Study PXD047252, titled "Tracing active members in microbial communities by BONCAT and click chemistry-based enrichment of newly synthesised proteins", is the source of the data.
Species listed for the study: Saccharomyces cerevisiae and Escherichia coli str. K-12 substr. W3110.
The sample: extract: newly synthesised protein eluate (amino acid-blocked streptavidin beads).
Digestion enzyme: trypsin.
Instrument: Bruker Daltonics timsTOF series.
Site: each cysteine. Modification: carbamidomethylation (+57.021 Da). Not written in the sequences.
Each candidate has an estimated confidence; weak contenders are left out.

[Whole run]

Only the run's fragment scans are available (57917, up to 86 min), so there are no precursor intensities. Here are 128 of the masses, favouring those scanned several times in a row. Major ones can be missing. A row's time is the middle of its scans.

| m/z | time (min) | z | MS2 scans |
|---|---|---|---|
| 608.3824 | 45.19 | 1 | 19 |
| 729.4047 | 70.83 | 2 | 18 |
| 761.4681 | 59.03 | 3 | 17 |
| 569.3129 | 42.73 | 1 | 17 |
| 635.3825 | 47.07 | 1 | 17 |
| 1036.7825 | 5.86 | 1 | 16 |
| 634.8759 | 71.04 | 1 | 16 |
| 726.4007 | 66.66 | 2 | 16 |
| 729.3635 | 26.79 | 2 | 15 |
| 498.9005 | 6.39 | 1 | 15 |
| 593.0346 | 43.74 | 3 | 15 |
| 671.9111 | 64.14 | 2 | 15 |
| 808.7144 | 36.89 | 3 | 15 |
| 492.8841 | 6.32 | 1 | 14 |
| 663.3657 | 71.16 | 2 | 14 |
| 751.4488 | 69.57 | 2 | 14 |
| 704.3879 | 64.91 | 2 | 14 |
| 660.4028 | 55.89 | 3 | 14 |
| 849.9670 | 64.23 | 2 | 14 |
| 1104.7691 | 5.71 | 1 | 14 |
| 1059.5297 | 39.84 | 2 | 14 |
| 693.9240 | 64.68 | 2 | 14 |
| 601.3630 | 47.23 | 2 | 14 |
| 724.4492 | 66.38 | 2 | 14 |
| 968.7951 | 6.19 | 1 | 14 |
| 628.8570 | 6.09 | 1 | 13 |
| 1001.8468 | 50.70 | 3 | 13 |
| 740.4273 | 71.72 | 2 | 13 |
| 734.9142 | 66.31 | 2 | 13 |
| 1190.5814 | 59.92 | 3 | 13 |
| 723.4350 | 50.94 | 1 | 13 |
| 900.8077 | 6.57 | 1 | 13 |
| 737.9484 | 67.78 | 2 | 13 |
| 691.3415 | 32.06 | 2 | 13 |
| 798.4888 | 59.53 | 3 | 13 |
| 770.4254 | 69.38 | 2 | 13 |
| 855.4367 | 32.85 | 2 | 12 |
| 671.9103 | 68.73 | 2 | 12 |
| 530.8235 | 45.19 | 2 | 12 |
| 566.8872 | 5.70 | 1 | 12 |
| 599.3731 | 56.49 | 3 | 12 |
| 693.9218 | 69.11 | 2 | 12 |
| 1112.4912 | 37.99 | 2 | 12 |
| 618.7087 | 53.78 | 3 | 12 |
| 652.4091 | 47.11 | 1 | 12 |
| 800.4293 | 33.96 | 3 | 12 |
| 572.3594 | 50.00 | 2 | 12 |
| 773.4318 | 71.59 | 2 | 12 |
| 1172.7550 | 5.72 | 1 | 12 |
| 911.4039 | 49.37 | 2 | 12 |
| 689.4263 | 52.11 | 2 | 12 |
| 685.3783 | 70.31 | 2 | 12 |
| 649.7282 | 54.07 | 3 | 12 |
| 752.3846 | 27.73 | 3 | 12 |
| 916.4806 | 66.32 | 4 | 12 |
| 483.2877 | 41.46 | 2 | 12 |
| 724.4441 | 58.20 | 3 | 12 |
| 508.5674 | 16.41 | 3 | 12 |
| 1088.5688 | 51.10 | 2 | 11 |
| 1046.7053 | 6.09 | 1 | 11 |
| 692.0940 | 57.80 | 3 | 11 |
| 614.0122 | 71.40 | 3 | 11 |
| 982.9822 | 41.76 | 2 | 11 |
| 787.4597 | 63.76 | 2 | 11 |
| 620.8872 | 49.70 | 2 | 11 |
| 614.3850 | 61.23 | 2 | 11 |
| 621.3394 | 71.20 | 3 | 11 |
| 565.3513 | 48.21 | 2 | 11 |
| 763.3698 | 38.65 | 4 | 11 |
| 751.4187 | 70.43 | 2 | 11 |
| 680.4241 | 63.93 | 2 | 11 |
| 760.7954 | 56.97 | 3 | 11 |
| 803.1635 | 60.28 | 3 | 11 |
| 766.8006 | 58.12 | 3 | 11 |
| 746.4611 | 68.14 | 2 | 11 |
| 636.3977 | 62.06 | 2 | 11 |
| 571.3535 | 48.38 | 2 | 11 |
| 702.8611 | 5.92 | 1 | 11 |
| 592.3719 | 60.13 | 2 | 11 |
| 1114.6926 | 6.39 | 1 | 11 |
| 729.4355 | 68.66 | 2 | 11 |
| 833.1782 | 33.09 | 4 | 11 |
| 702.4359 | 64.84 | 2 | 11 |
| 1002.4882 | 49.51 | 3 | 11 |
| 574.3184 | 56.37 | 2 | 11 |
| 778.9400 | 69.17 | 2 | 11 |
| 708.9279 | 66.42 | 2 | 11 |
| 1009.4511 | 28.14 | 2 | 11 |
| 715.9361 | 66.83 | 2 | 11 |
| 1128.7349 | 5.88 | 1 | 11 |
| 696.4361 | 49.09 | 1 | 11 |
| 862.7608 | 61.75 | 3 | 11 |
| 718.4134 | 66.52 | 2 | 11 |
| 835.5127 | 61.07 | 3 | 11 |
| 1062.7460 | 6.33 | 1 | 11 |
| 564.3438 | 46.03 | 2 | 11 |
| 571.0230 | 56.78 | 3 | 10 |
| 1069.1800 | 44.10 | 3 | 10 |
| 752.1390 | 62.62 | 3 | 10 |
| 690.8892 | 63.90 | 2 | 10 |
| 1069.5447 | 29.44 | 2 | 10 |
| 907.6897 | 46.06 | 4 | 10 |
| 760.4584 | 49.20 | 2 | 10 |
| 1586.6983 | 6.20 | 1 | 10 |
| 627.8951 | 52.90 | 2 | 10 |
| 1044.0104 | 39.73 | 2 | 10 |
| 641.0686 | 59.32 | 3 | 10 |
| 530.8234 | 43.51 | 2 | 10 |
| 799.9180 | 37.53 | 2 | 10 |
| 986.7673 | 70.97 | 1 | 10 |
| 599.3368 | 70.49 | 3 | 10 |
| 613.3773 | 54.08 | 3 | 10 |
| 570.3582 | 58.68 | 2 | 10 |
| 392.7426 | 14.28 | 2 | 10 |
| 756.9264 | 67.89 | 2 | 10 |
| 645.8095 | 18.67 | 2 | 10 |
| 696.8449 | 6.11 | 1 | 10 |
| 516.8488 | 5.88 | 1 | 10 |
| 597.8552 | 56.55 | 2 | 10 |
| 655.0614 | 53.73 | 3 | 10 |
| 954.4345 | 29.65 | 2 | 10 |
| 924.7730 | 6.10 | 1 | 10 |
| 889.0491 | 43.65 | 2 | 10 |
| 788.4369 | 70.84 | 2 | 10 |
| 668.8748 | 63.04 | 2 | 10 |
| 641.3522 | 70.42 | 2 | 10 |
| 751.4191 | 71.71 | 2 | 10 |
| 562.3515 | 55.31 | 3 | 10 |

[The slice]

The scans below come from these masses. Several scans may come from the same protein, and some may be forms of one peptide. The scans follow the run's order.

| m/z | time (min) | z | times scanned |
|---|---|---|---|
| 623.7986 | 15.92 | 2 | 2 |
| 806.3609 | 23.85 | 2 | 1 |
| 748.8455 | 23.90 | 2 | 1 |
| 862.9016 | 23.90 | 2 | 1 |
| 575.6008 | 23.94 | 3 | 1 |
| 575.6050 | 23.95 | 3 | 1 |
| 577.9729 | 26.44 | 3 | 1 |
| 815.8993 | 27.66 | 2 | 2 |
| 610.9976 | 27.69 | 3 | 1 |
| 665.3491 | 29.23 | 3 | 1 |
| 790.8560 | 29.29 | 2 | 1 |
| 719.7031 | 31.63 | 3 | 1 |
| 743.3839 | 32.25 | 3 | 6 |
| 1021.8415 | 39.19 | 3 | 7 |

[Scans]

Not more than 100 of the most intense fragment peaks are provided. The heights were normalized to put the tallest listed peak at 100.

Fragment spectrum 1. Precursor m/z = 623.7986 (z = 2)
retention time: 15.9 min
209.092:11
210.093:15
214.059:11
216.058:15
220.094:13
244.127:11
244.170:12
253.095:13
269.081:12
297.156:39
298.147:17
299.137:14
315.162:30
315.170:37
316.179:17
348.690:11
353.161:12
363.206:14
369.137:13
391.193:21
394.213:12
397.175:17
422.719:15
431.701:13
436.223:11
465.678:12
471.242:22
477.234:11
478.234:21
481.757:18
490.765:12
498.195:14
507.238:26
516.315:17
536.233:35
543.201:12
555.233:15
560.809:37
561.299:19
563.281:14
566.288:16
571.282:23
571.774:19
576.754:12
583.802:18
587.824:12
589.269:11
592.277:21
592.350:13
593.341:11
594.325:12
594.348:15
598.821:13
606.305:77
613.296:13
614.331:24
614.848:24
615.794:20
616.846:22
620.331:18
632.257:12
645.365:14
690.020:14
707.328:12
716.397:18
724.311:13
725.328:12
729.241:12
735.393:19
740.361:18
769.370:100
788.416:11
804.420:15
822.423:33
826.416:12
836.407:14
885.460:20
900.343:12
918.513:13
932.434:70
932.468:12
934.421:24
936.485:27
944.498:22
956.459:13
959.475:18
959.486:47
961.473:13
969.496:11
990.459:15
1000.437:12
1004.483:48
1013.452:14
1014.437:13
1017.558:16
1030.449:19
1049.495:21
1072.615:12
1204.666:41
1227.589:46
Proposed peptide: DKAYYVGTDSK [0.99]
Protein: D-galactose/methyl-galactoside binding periplasmic protein MglB (mglB, P0AEE5)
Interpreted peaks: {"507.238": "y5", "606.305": "y6", "769.370": "y7", "932.434": "y8", "566.288": "y10++", "244.127": "b2", "315.170": "b3", "478.234": "b4", "740.361": "b6", "1013.452": "b9", "297.156": "b3-H2O"}

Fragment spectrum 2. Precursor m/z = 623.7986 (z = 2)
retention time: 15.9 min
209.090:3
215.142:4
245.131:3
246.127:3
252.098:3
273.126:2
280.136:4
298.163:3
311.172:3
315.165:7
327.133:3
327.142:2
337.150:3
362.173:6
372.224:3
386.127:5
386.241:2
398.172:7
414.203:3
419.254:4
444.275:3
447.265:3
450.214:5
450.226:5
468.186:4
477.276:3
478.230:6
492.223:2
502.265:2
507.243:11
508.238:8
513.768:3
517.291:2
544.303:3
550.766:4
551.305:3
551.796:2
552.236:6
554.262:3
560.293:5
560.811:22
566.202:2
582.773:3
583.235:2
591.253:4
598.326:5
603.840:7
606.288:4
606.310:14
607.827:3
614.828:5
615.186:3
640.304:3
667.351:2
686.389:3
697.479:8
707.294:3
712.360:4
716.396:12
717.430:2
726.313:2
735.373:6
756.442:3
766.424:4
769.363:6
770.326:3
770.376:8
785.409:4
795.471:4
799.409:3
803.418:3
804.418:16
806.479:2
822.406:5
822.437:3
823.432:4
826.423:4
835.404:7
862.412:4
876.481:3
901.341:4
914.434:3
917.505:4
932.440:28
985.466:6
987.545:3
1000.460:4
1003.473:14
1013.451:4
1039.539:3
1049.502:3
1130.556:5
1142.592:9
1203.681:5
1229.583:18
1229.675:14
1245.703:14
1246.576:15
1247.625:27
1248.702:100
Same precursor as scan 1 and at about the same time. Shared peaks include scan 1's b3, b4, b9, y5, y6, y7 and y8.
Proposed peptide: DKAYYVGTDSK [0.99]
Protein: D-galactose/methyl-galactoside binding periplasmic protein MglB (mglB, P0AEE5)
Interpreted peaks: {"450.214": "y4", "507.243": "y5", "606.310": "y6", "769.363": "y7", "932.440": "y8", "1003.473": "y9", "315.165": "b3", "478.230": "b4", "1013.451": "b9", "914.434": "y8-H2O", "985.466": "y9-H2O", "362.173": "b6-NH3++"}

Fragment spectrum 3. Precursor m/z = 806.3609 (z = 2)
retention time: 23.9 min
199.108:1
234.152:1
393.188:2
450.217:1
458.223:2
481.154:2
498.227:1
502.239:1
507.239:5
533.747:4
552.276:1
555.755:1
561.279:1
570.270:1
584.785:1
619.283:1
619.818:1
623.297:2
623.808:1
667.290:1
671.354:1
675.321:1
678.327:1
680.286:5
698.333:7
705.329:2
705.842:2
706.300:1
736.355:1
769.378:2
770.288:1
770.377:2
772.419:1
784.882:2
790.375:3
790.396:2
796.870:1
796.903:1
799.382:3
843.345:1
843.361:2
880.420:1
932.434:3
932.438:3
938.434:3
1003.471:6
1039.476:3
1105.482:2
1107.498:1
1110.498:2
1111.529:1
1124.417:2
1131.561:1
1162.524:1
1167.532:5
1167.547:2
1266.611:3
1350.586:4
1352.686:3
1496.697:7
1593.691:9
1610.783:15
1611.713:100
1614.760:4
Against scan 1, the neutral mass is about 365.12 Da heavier. The peaks in common include that scan's y5, y7 and y8. Moved by the same mass: that scan's b3 to 680.286 (b6 here), b4 to 843.345 (b7 here), b6 to 1105.482 (b9 here).
Proposed peptide: DSYDKAYYVGTDSK [0.99]
Protein: D-galactose/methyl-galactoside binding periplasmic protein MglB (mglB, P0AEE5)
Interpreted peaks: {"450.217": "y4", "507.239": "y5", "769.378": "y7", "932.438": "y8", "1003.471": "y9", "502.239": "y9++", "1131.561": "y10", "623.808": "y11++", "705.329": "y12++", "1496.697": "y13", "481.154": "b4", "680.286": "b6", "843.345": "b7", "1105.482": "b9", "1162.524": "b10", "1611.713": "precursor"}

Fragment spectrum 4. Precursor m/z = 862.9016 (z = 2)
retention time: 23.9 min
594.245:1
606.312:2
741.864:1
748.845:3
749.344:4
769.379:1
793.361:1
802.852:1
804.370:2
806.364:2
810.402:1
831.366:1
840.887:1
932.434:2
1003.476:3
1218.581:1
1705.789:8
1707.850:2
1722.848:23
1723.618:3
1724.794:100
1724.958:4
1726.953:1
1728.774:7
Compared with scan 3, this peptide measures about 113.08 Da heavier. Recurring here: that scan's y7, y8 and y9. Moved by the same mass: scan 3's b4 to 594.245 (b5 here), b6 to 793.361 (b7 here), b9 to 1218.581 (b10 here).
Proposed peptide: LDSYDKAYYVGTDSK [0.90]
Protein: D-galactose/methyl-galactoside binding periplasmic protein MglB (mglB, P0AEE5)
Interpreted peaks: {"606.312": "y6", "769.379": "y7", "932.434": "y8", "1003.476": "y9", "748.845": "y13++", "806.364": "y14++", "594.245": "b5", "793.361": "b7", "1218.581": "b10", "749.344": "y13++ isotope"}

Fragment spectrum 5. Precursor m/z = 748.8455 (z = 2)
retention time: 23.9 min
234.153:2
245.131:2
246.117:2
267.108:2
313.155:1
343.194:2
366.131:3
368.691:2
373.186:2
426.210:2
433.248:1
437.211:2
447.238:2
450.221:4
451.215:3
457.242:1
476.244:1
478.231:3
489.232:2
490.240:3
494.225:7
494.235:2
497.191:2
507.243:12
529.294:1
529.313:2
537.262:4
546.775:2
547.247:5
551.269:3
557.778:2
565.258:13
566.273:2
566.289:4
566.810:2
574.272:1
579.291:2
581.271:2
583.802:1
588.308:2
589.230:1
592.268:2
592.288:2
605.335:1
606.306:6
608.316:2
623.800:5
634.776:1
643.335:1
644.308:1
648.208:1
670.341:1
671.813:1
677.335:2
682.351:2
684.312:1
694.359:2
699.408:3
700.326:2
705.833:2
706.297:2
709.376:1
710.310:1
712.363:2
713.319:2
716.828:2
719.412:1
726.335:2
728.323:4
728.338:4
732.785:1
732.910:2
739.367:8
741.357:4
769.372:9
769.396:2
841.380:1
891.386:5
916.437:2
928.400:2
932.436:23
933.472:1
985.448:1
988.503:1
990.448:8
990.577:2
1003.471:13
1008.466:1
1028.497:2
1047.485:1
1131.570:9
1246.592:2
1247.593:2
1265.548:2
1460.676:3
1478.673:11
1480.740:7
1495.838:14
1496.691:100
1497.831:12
Compared with scan 3, this peptide measures about 115.03 Da lighter. Shared peaks include scan 3's y4, y5, y7, y8, y9, y10 and y11++. Shifted by that mass: that scan's b4 to 366.131 (b3 here), b6 to 565.258 (b5 here), b7 to 728.323 (b6 here), b9 to 990.448 (b8 here), b10 to 1047.485 (b9 here).
Proposed peptide: SYDKAYYVGTDSK [0.99]
Protein: D-galactose/methyl-galactoside binding periplasmic protein MglB (mglB, P0AEE5)
Interpreted peaks: {"450.221": "y4", "507.243": "y5", "606.306": "y6", "769.372": "y7", "932.436": "y8", "1003.471": "y9", "1131.570": "y10", "566.289": "y10++", "1246.592": "y11", "623.800": "y11++", "366.131": "b3", "494.225": "b4", "565.258": "b5", "728.323": "b6", "891.386": "b7", "990.448": "b8", "1047.485": "b9", "489.232": "y5-H2O", "588.308": "y6-H2O", "985.448": "y9-H2O", "557.778": "y10-NH3++", "547.247": "b5-H2O", "710.310": "b6-H2O", "700.326": "a6", "1496.691": "precursor", "478.231": "int. YDKA", "1247.593": "y11 isotope"}

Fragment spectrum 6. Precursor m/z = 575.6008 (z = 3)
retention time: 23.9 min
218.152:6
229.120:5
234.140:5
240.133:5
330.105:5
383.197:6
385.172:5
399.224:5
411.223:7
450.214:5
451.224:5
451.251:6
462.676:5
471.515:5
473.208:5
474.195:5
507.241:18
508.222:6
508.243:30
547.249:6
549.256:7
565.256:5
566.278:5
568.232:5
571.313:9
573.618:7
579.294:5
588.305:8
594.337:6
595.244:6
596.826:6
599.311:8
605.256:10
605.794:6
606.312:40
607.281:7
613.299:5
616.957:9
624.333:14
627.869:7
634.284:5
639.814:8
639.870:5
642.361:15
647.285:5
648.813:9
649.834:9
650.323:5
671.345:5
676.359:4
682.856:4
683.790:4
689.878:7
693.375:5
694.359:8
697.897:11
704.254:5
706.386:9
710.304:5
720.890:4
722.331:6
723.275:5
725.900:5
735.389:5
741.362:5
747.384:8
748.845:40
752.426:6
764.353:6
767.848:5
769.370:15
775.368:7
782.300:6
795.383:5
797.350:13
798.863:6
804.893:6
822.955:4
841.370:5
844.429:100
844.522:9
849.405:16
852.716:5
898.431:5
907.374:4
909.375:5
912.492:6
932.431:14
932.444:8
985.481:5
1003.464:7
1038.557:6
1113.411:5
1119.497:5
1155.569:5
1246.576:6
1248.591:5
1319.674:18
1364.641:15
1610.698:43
The same neutral mass as scan 4, in a different charge state and at about the same time. Shared peaks include that scan's y6, y7, y8, y9 and y13++.
Proposed peptide: LDSYDKAYYVGTDSK [0.99]
Protein: D-galactose/methyl-galactoside binding periplasmic protein MglB (mglB, P0AEE5)
Interpreted peaks: {"234.140": "y2", "450.214": "y4", "507.241": "y5", "606.312": "y6", "769.370": "y7", "932.431": "y8", "1003.464": "y9", "566.278": "y10++", "1246.576": "y11", "748.845": "y13++", "229.120": "b2", "722.331": "b6", "1119.497": "b9", "588.305": "y6-H2O", "985.481": "y9-H2O", "797.350": "y14-H2O++", "775.368": "b7-H2O"}

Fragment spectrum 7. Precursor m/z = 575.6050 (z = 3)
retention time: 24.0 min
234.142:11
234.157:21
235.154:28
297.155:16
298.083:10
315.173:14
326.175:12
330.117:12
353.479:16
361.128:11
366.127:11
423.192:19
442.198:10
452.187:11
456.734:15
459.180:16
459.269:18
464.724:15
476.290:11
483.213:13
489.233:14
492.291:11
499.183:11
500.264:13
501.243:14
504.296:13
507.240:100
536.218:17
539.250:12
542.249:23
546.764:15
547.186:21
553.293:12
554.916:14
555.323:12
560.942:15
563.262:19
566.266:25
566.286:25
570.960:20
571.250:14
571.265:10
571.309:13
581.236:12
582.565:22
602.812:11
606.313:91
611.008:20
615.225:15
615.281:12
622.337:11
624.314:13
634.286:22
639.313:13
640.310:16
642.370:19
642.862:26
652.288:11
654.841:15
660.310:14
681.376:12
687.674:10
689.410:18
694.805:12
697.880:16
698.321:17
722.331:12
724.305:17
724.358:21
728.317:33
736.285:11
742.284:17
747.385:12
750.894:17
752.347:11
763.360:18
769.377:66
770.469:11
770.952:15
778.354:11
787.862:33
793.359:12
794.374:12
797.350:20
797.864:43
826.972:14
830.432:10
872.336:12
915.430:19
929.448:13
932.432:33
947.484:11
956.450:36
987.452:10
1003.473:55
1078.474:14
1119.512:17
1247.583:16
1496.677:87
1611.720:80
The same neutral mass as scan 4, in a different charge state and at about the same time. Recurring here: scan 4's b7, y6, y7, y8 and y9.
Proposed peptide: LDSYDKAYYVGTDSK [0.99]
Protein: D-galactose/methyl-galactoside binding periplasmic protein MglB (mglB, P0AEE5)
Interpreted peaks: {"234.142": "y2", "507.240": "y5", "606.313": "y6", "769.377": "y7", "932.432": "y8", "1003.473": "y9", "566.286": "y10++", "1496.677": "y13", "1611.720": "y14", "722.331": "b6", "793.359": "b7", "956.450": "b8", "1119.512": "b9", "489.233": "y5-H2O", "752.347": "y7-NH3", "615.281": "y11-NH3++", "797.350": "y14-H2O++", "797.864": "y14-NH3++", "366.127": "int. DSY"}

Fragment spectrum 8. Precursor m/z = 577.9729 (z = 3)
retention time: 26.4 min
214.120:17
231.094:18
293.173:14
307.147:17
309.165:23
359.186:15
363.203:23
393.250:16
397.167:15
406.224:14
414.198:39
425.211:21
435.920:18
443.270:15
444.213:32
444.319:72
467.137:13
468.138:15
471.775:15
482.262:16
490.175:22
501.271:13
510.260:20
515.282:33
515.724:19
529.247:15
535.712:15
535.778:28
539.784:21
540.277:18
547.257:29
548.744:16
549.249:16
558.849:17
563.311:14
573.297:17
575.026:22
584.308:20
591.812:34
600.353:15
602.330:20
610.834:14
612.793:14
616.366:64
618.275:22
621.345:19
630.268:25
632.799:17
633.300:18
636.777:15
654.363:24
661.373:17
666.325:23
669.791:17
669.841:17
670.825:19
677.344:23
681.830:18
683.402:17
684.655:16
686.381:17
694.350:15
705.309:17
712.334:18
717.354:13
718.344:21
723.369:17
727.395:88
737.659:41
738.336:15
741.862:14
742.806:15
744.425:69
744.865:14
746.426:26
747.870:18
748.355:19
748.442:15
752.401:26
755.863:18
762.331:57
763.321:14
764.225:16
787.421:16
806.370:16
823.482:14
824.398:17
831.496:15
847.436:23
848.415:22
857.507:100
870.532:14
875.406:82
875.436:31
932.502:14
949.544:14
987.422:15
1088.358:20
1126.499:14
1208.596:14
Proposed peptide: GTDSKESGIIQGDLIAK [0.99]
Protein: D-galactose/methyl-galactoside binding periplasmic protein MglB (mglB, P0AEE5)
Interpreted peaks: {"444.319": "y4", "616.366": "y6", "744.425": "y7", "857.507": "y8", "787.421": "y15++", "618.275": "b6", "705.309": "b7", "762.331": "b8", "875.406": "b9", "727.395": "y7-NH3", "414.198": "int. IQGD"}

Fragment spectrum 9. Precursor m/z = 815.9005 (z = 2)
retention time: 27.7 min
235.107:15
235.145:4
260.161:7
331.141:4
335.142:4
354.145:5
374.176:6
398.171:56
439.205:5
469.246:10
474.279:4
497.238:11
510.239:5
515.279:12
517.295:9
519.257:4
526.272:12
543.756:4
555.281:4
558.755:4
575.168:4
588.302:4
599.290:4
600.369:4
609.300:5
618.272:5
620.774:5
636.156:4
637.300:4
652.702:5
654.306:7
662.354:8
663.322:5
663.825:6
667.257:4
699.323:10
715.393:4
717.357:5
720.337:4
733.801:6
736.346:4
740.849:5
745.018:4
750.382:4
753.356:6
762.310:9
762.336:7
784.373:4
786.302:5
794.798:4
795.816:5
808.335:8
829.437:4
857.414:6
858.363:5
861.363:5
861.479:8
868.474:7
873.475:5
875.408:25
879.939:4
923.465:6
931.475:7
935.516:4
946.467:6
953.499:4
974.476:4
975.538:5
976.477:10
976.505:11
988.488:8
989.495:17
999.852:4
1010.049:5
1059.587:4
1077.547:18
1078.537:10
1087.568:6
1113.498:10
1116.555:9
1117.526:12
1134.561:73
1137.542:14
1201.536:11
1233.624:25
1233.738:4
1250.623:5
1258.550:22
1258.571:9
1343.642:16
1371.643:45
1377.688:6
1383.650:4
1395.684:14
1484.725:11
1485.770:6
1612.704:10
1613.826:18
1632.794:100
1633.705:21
Proposed peptide: AYYVGTDSKESGIIQ [0.99]
Protein: D-galactose/methyl-galactoside binding periplasmic protein MglB (mglB, P0AEE5)
Interpreted peaks: {"260.161": "y2", "517.295": "y5", "861.479": "y8", "976.505": "y9", "1077.547": "y10", "1134.561": "y11", "1233.624": "y12", "235.107": "b2", "398.171": "b3", "497.238": "b4", "1201.536": "b11", "1258.550": "b12", "1371.643": "b13", "1484.725": "b14", "1116.555": "y11-H2O", "1117.526": "y11-NH3", "637.300": "b6-H2O", "620.774": "b12-H2O++", "469.246": "a4", "1343.642": "a13"}

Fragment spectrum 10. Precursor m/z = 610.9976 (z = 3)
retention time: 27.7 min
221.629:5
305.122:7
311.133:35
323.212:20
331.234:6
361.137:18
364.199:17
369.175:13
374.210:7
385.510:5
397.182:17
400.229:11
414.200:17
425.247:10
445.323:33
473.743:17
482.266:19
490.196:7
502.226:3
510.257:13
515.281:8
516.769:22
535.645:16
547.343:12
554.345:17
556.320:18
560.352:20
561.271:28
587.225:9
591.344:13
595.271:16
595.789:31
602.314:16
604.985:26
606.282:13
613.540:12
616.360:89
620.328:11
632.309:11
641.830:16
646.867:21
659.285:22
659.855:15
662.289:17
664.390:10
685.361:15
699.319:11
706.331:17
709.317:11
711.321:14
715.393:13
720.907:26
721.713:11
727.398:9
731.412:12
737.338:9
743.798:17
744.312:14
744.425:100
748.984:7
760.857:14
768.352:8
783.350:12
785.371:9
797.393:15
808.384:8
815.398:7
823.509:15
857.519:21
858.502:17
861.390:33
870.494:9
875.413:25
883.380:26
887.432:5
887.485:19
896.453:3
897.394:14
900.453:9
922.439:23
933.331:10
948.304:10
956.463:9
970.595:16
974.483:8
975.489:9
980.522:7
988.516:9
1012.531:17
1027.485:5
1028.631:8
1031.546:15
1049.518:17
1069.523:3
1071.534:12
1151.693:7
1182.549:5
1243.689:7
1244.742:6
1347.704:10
Relative to scan 8, this peptide measures about 99.07 Da heavier. Recurring here: scan 8's y6, y7 and y8. Moved by the same mass: that scan's b8 to 861.390 (b9 here), b9 to 974.483 (b10 here).
Proposed peptide: VGTDSKESGIIQGDLIAK [0.90]
Protein: D-galactose/methyl-galactoside binding periplasmic protein MglB (mglB, P0AEE5)
Interpreted peaks: {"331.234": "y3", "616.360": "y6", "744.425": "y7", "857.519": "y8", "970.595": "y9", "1243.689": "y12", "861.390": "b9", "974.483": "b10", "727.398": "y7-NH3", "364.199": "y7-NH3++", "720.907": "y14-H2O++", "956.463": "b10-H2O", "361.137": "int. GTDS", "414.200": "int. IQGD", "975.489": "b10 isotope"}

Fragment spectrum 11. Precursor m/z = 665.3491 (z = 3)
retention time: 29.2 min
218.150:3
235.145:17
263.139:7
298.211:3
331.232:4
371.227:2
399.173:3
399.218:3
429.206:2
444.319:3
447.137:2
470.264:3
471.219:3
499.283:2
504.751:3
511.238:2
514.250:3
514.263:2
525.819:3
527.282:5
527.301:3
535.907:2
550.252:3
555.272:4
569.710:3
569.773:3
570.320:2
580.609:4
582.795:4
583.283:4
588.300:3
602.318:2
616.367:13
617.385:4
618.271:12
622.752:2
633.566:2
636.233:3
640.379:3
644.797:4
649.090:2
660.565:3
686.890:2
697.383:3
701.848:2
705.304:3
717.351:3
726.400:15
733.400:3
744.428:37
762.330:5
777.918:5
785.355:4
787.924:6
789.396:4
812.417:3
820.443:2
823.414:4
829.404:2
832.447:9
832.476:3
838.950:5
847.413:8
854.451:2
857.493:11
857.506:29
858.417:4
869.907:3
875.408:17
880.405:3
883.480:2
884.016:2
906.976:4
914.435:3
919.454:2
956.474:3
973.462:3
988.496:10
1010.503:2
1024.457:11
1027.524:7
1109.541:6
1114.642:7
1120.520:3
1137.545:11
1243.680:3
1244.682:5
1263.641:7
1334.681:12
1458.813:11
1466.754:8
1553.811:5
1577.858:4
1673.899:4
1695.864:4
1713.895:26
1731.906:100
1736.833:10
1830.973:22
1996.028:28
Against scan 10, the neutral mass is about 163.05 Da heavier. Shared peaks include scan 10's y3, y6, y7, y8 and y12. Shifted by that mass: that scan's b9 to 1024.457 (b10 here), b10 to 1137.545 (b11 here).
Proposed peptide: YVGTDSKESGIIQGDLIAK [0.99]
Protein: D-galactose/methyl-galactoside binding periplasmic protein MglB (mglB, P0AEE5)
Interpreted peaks: {"218.150": "y2", "331.232": "y3", "444.319": "y4", "616.367": "y6", "744.428": "y7", "857.506": "y8", "1114.642": "y11", "1243.680": "y12", "1458.813": "y14", "1731.906": "y17", "1830.973": "y18", "263.139": "b2", "880.405": "b8", "1024.457": "b10", "1137.545": "b11", "1713.895": "y17-H2O", "906.976": "y18-H2O++", "1120.520": "b11-NH3", "823.414": "b16-H2O++", "235.145": "a2", "1109.541": "a11", "298.211": "int. LIA", "371.227": "int. SGII", "1244.682": "y12 isotope"}

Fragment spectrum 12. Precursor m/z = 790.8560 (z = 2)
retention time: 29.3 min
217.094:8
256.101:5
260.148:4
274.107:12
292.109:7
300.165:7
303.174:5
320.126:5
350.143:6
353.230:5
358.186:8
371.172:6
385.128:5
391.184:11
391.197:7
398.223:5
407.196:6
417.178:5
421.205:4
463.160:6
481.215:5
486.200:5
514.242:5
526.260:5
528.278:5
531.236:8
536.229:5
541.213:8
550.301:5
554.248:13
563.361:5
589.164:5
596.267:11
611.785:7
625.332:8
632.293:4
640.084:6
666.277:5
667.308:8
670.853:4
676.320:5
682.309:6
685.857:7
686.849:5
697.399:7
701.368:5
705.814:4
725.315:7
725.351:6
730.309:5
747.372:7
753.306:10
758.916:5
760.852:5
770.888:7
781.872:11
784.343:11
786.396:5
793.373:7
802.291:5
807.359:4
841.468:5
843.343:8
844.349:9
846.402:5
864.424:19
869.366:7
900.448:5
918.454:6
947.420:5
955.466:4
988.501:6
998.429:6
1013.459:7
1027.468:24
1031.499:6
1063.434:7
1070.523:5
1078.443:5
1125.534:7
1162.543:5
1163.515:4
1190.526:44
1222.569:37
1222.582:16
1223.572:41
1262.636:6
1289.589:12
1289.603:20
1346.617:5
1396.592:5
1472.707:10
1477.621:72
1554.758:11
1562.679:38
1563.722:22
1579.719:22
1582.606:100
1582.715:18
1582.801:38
Proposed peptide: ALDSYDKAYYVGTD [0.99]
Protein: D-galactose/methyl-galactoside binding periplasmic protein MglB (mglB, P0AEE5)
Interpreted peaks: {"292.109": "y3", "391.184": "y4", "554.248": "y5", "1396.592": "y12", "793.373": "b7", "864.424": "b8", "1027.468": "b9", "514.242": "b9++", "1190.526": "b10", "1289.603": "b11", "1346.617": "b12", "274.107": "y3-H2O", "536.229": "y5-H2O", "1013.459": "y9-H2O", "846.402": "b8-H2O", "1162.543": "a10"}

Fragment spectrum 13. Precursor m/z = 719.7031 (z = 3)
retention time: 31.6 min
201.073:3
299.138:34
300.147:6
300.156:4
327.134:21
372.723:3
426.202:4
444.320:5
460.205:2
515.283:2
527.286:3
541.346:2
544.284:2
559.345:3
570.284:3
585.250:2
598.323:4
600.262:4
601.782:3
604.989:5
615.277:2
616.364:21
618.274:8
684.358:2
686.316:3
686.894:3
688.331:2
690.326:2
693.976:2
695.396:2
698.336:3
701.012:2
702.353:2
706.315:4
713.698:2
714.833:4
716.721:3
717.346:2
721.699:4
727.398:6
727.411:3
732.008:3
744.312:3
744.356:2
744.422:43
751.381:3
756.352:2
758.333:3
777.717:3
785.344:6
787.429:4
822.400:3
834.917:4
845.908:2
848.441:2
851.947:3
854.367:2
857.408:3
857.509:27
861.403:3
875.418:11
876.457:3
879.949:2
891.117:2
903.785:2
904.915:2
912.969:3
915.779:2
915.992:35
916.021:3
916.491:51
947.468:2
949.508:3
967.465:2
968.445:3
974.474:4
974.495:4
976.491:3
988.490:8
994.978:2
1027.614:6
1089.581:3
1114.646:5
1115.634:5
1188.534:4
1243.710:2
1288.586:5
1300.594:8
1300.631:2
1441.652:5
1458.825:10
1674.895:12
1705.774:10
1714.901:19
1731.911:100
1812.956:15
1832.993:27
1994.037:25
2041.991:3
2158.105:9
Against scan 11, the neutral mass is about 163.06 Da heavier. Recurring here: scan 11's y4, y6, y7, y8, y11, y14 and y17. Shifted by that mass: scan 11's b2 to 426.202 (b3 here), b11 to 1300.594 (b12 here), y18 to 1994.037 (y19 here).
Proposed peptide: YYVGTDSKESGIIQGDLIAK [0.99]
Protein: D-galactose/methyl-galactoside binding periplasmic protein MglB (mglB, P0AEE5)
Interpreted peaks: {"444.320": "y4", "559.345": "y5", "616.364": "y6", "744.422": "y7", "372.723": "y7++", "857.509": "y8", "1027.614": "y10", "1114.646": "y11", "1243.710": "y12", "1458.825": "y14", "787.429": "y15++", "1674.895": "y16", "1731.911": "y17", "915.992": "y18++", "1994.037": "y19", "327.134": "b2", "426.202": "b3", "1300.594": "b12", "857.408": "b16++", "727.398": "y7-NH3", "1714.901": "y17-NH3", "1812.956": "y18-H2O", "585.250": "b11-H2O++", "698.336": "b13-H2O++", "299.138": "a2", "713.698": "precursor-H2O+++", "460.205": "int. DSKE", "916.491": "y18++ isotope"}

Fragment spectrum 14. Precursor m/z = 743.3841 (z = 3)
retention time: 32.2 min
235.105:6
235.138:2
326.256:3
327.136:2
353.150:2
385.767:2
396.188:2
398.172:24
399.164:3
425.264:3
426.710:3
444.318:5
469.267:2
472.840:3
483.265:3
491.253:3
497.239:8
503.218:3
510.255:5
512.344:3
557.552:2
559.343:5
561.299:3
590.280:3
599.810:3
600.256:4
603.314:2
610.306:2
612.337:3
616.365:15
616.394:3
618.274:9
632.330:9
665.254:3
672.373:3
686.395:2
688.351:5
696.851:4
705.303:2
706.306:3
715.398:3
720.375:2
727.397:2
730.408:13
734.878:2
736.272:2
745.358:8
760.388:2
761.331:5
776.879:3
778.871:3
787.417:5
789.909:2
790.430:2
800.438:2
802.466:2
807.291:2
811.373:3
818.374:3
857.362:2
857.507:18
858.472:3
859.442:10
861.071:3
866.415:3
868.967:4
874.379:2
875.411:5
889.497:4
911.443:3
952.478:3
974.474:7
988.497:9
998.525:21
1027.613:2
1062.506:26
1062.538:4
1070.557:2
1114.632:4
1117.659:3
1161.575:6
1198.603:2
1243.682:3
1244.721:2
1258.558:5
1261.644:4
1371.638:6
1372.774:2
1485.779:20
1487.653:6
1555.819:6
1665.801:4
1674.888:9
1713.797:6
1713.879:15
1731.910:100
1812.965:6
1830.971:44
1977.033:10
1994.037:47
Against scan 13, the neutral mass is about 71.04 Da heavier. Shared peaks include scan 13's y8, y10, y11, y12, y15++, y16, y17 and y19. Moved by the same mass: scan 13's b2 to 398.172 (b3 here), b3 to 497.239 (b4 here), b12 to 1371.638 (b13 here).
Proposed peptide: AYYVGTDSKESGIIQGDLIAK [0.99]
Protein: D-galactose/methyl-galactoside binding periplasmic protein MglB (mglB, P0AEE5)
Interpreted peaks: {"444.318": "y4", "559.343": "y5", "616.365": "y6", "857.507": "y8", "1027.613": "y10", "1114.632": "y11", "1243.682": "y12", "686.395": "y13++", "787.417": "y15++", "1674.888": "y16", "1731.910": "y17", "1830.971": "y18", "1994.037": "y19", "235.105": "b2", "398.172": "b3", "497.239": "b4", "857.362": "b8", "1258.558": "b12", "1371.638": "b13", "727.397": "y7-NH3", "1555.819": "y15-H2O", "1713.879": "y17-H2O", "1812.965": "y18-H2O", "1977.033": "y19-NH3", "327.136": "int. YY"}
Likely co-fragmented peptide: IIVVSDEVAADTVR [z=2] - b5 512.344, y5 561.299, y6 632.330, y10 1062.506, y11 1161.575

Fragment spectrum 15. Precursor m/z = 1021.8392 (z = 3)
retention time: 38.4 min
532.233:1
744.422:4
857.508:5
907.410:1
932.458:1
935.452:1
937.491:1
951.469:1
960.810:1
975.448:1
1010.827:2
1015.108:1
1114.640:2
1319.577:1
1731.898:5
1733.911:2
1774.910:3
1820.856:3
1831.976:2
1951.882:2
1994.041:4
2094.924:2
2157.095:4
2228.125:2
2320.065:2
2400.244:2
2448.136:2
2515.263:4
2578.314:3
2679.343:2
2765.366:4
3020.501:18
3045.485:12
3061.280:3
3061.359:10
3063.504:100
Proposed peptide: (carb)-ALDSYDKAYYVGTDSKESGIIQGDLIAK [0.35]
Protein: D-galactose/methyl-galactoside binding periplasmic protein MglB (mglB, P0AEE5), if the peptide is right
Interpreted peaks: {"744.422": "y7", "857.508": "y8", "1114.640": "y11", "1731.898": "y17", "1994.041": "y19", "2157.095": "y20", "2228.125": "y21", "907.410": "b8", "1820.856": "b16", "975.448": "b17++", "2320.065": "b21", "2448.136": "b22", "3063.504": "precursor"}

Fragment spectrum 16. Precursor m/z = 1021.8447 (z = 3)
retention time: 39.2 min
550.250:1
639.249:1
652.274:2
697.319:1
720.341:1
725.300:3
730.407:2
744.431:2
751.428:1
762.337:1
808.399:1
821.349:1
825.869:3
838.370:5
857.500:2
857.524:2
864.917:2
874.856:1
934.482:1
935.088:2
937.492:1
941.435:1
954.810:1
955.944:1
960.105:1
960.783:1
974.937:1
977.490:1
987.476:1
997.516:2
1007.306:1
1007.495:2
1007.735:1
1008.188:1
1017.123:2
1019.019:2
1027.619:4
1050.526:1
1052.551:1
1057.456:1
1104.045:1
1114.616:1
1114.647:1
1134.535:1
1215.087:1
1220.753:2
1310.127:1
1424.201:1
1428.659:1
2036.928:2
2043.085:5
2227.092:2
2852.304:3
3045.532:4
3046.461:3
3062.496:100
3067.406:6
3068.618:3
Proposed peptide: ALDSYDKAYYVGTDSK(carb)ESGIIQGDLIAK [0.10]; alternatively ALDSYDK(carb)AYYVGTDSKESGIIQGDLIAK [0.10]; alternatively (carb)-ALDSYDKAYYVGTDSKESGIIQGDLIAK [0.05]
These differ only in where the modification sits.
Protein: D-galactose/methyl-galactoside binding periplasmic protein MglB (mglB, P0AEE5), if the peptide is right
Interpreted peaks, taking the likeliest candidate: {"744.431": "y7", "857.500": "y8", "1027.619": "y10", "1114.647": "y11", "751.428": "y14++", "937.492": "y18++", "1019.019": "y19++", "550.250": "b5", "2036.928": "b18"}

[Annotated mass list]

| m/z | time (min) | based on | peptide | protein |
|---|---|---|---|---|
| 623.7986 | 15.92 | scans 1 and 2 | DKAYYVGTDSK | mglB |
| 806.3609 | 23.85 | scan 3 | DSYDKAYYVGTDSK | mglB |
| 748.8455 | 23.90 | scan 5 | SYDKAYYVGTDSK | mglB |
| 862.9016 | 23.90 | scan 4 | LDSYDKAYYVGTDSK | mglB |
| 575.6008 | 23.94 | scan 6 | LDSYDKAYYVGTDSK | mglB |
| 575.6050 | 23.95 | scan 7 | LDSYDKAYYVGTDSK | mglB |
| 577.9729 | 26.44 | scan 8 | GTDSKESGIIQGDLIAK | mglB |
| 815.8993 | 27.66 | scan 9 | AYYVGTDSKESGIIQ | mglB |
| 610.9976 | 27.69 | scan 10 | VGTDSKESGIIQGDLIAK | mglB |
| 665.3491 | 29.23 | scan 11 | YVGTDSKESGIIQGDLIAK | mglB |
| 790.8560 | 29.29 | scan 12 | ALDSYDKAYYVGTD | mglB |
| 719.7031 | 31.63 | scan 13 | YYVGTDSKESGIIQGDLIAK | mglB |
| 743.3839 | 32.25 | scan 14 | AYYVGTDSKESGIIQGDLIAK | mglB |
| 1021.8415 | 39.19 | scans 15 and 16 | (carb)-ALDSYDKAYYVGTDSKESGIIQGDLIAK (only a guess) | mglB, if the peptide is right |

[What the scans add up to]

- Scans 1, 2, 3, 4, 5, 6, 7, 8, 9, 10, 11, 12, 13 and 14: 11 peptides of D-galactose/methyl-galactoside binding periplasmic protein MglB (mglB, P0AEE5). These scans cover residues 121-148 of its 332 residues. Scans 15 and 16 may belong here too.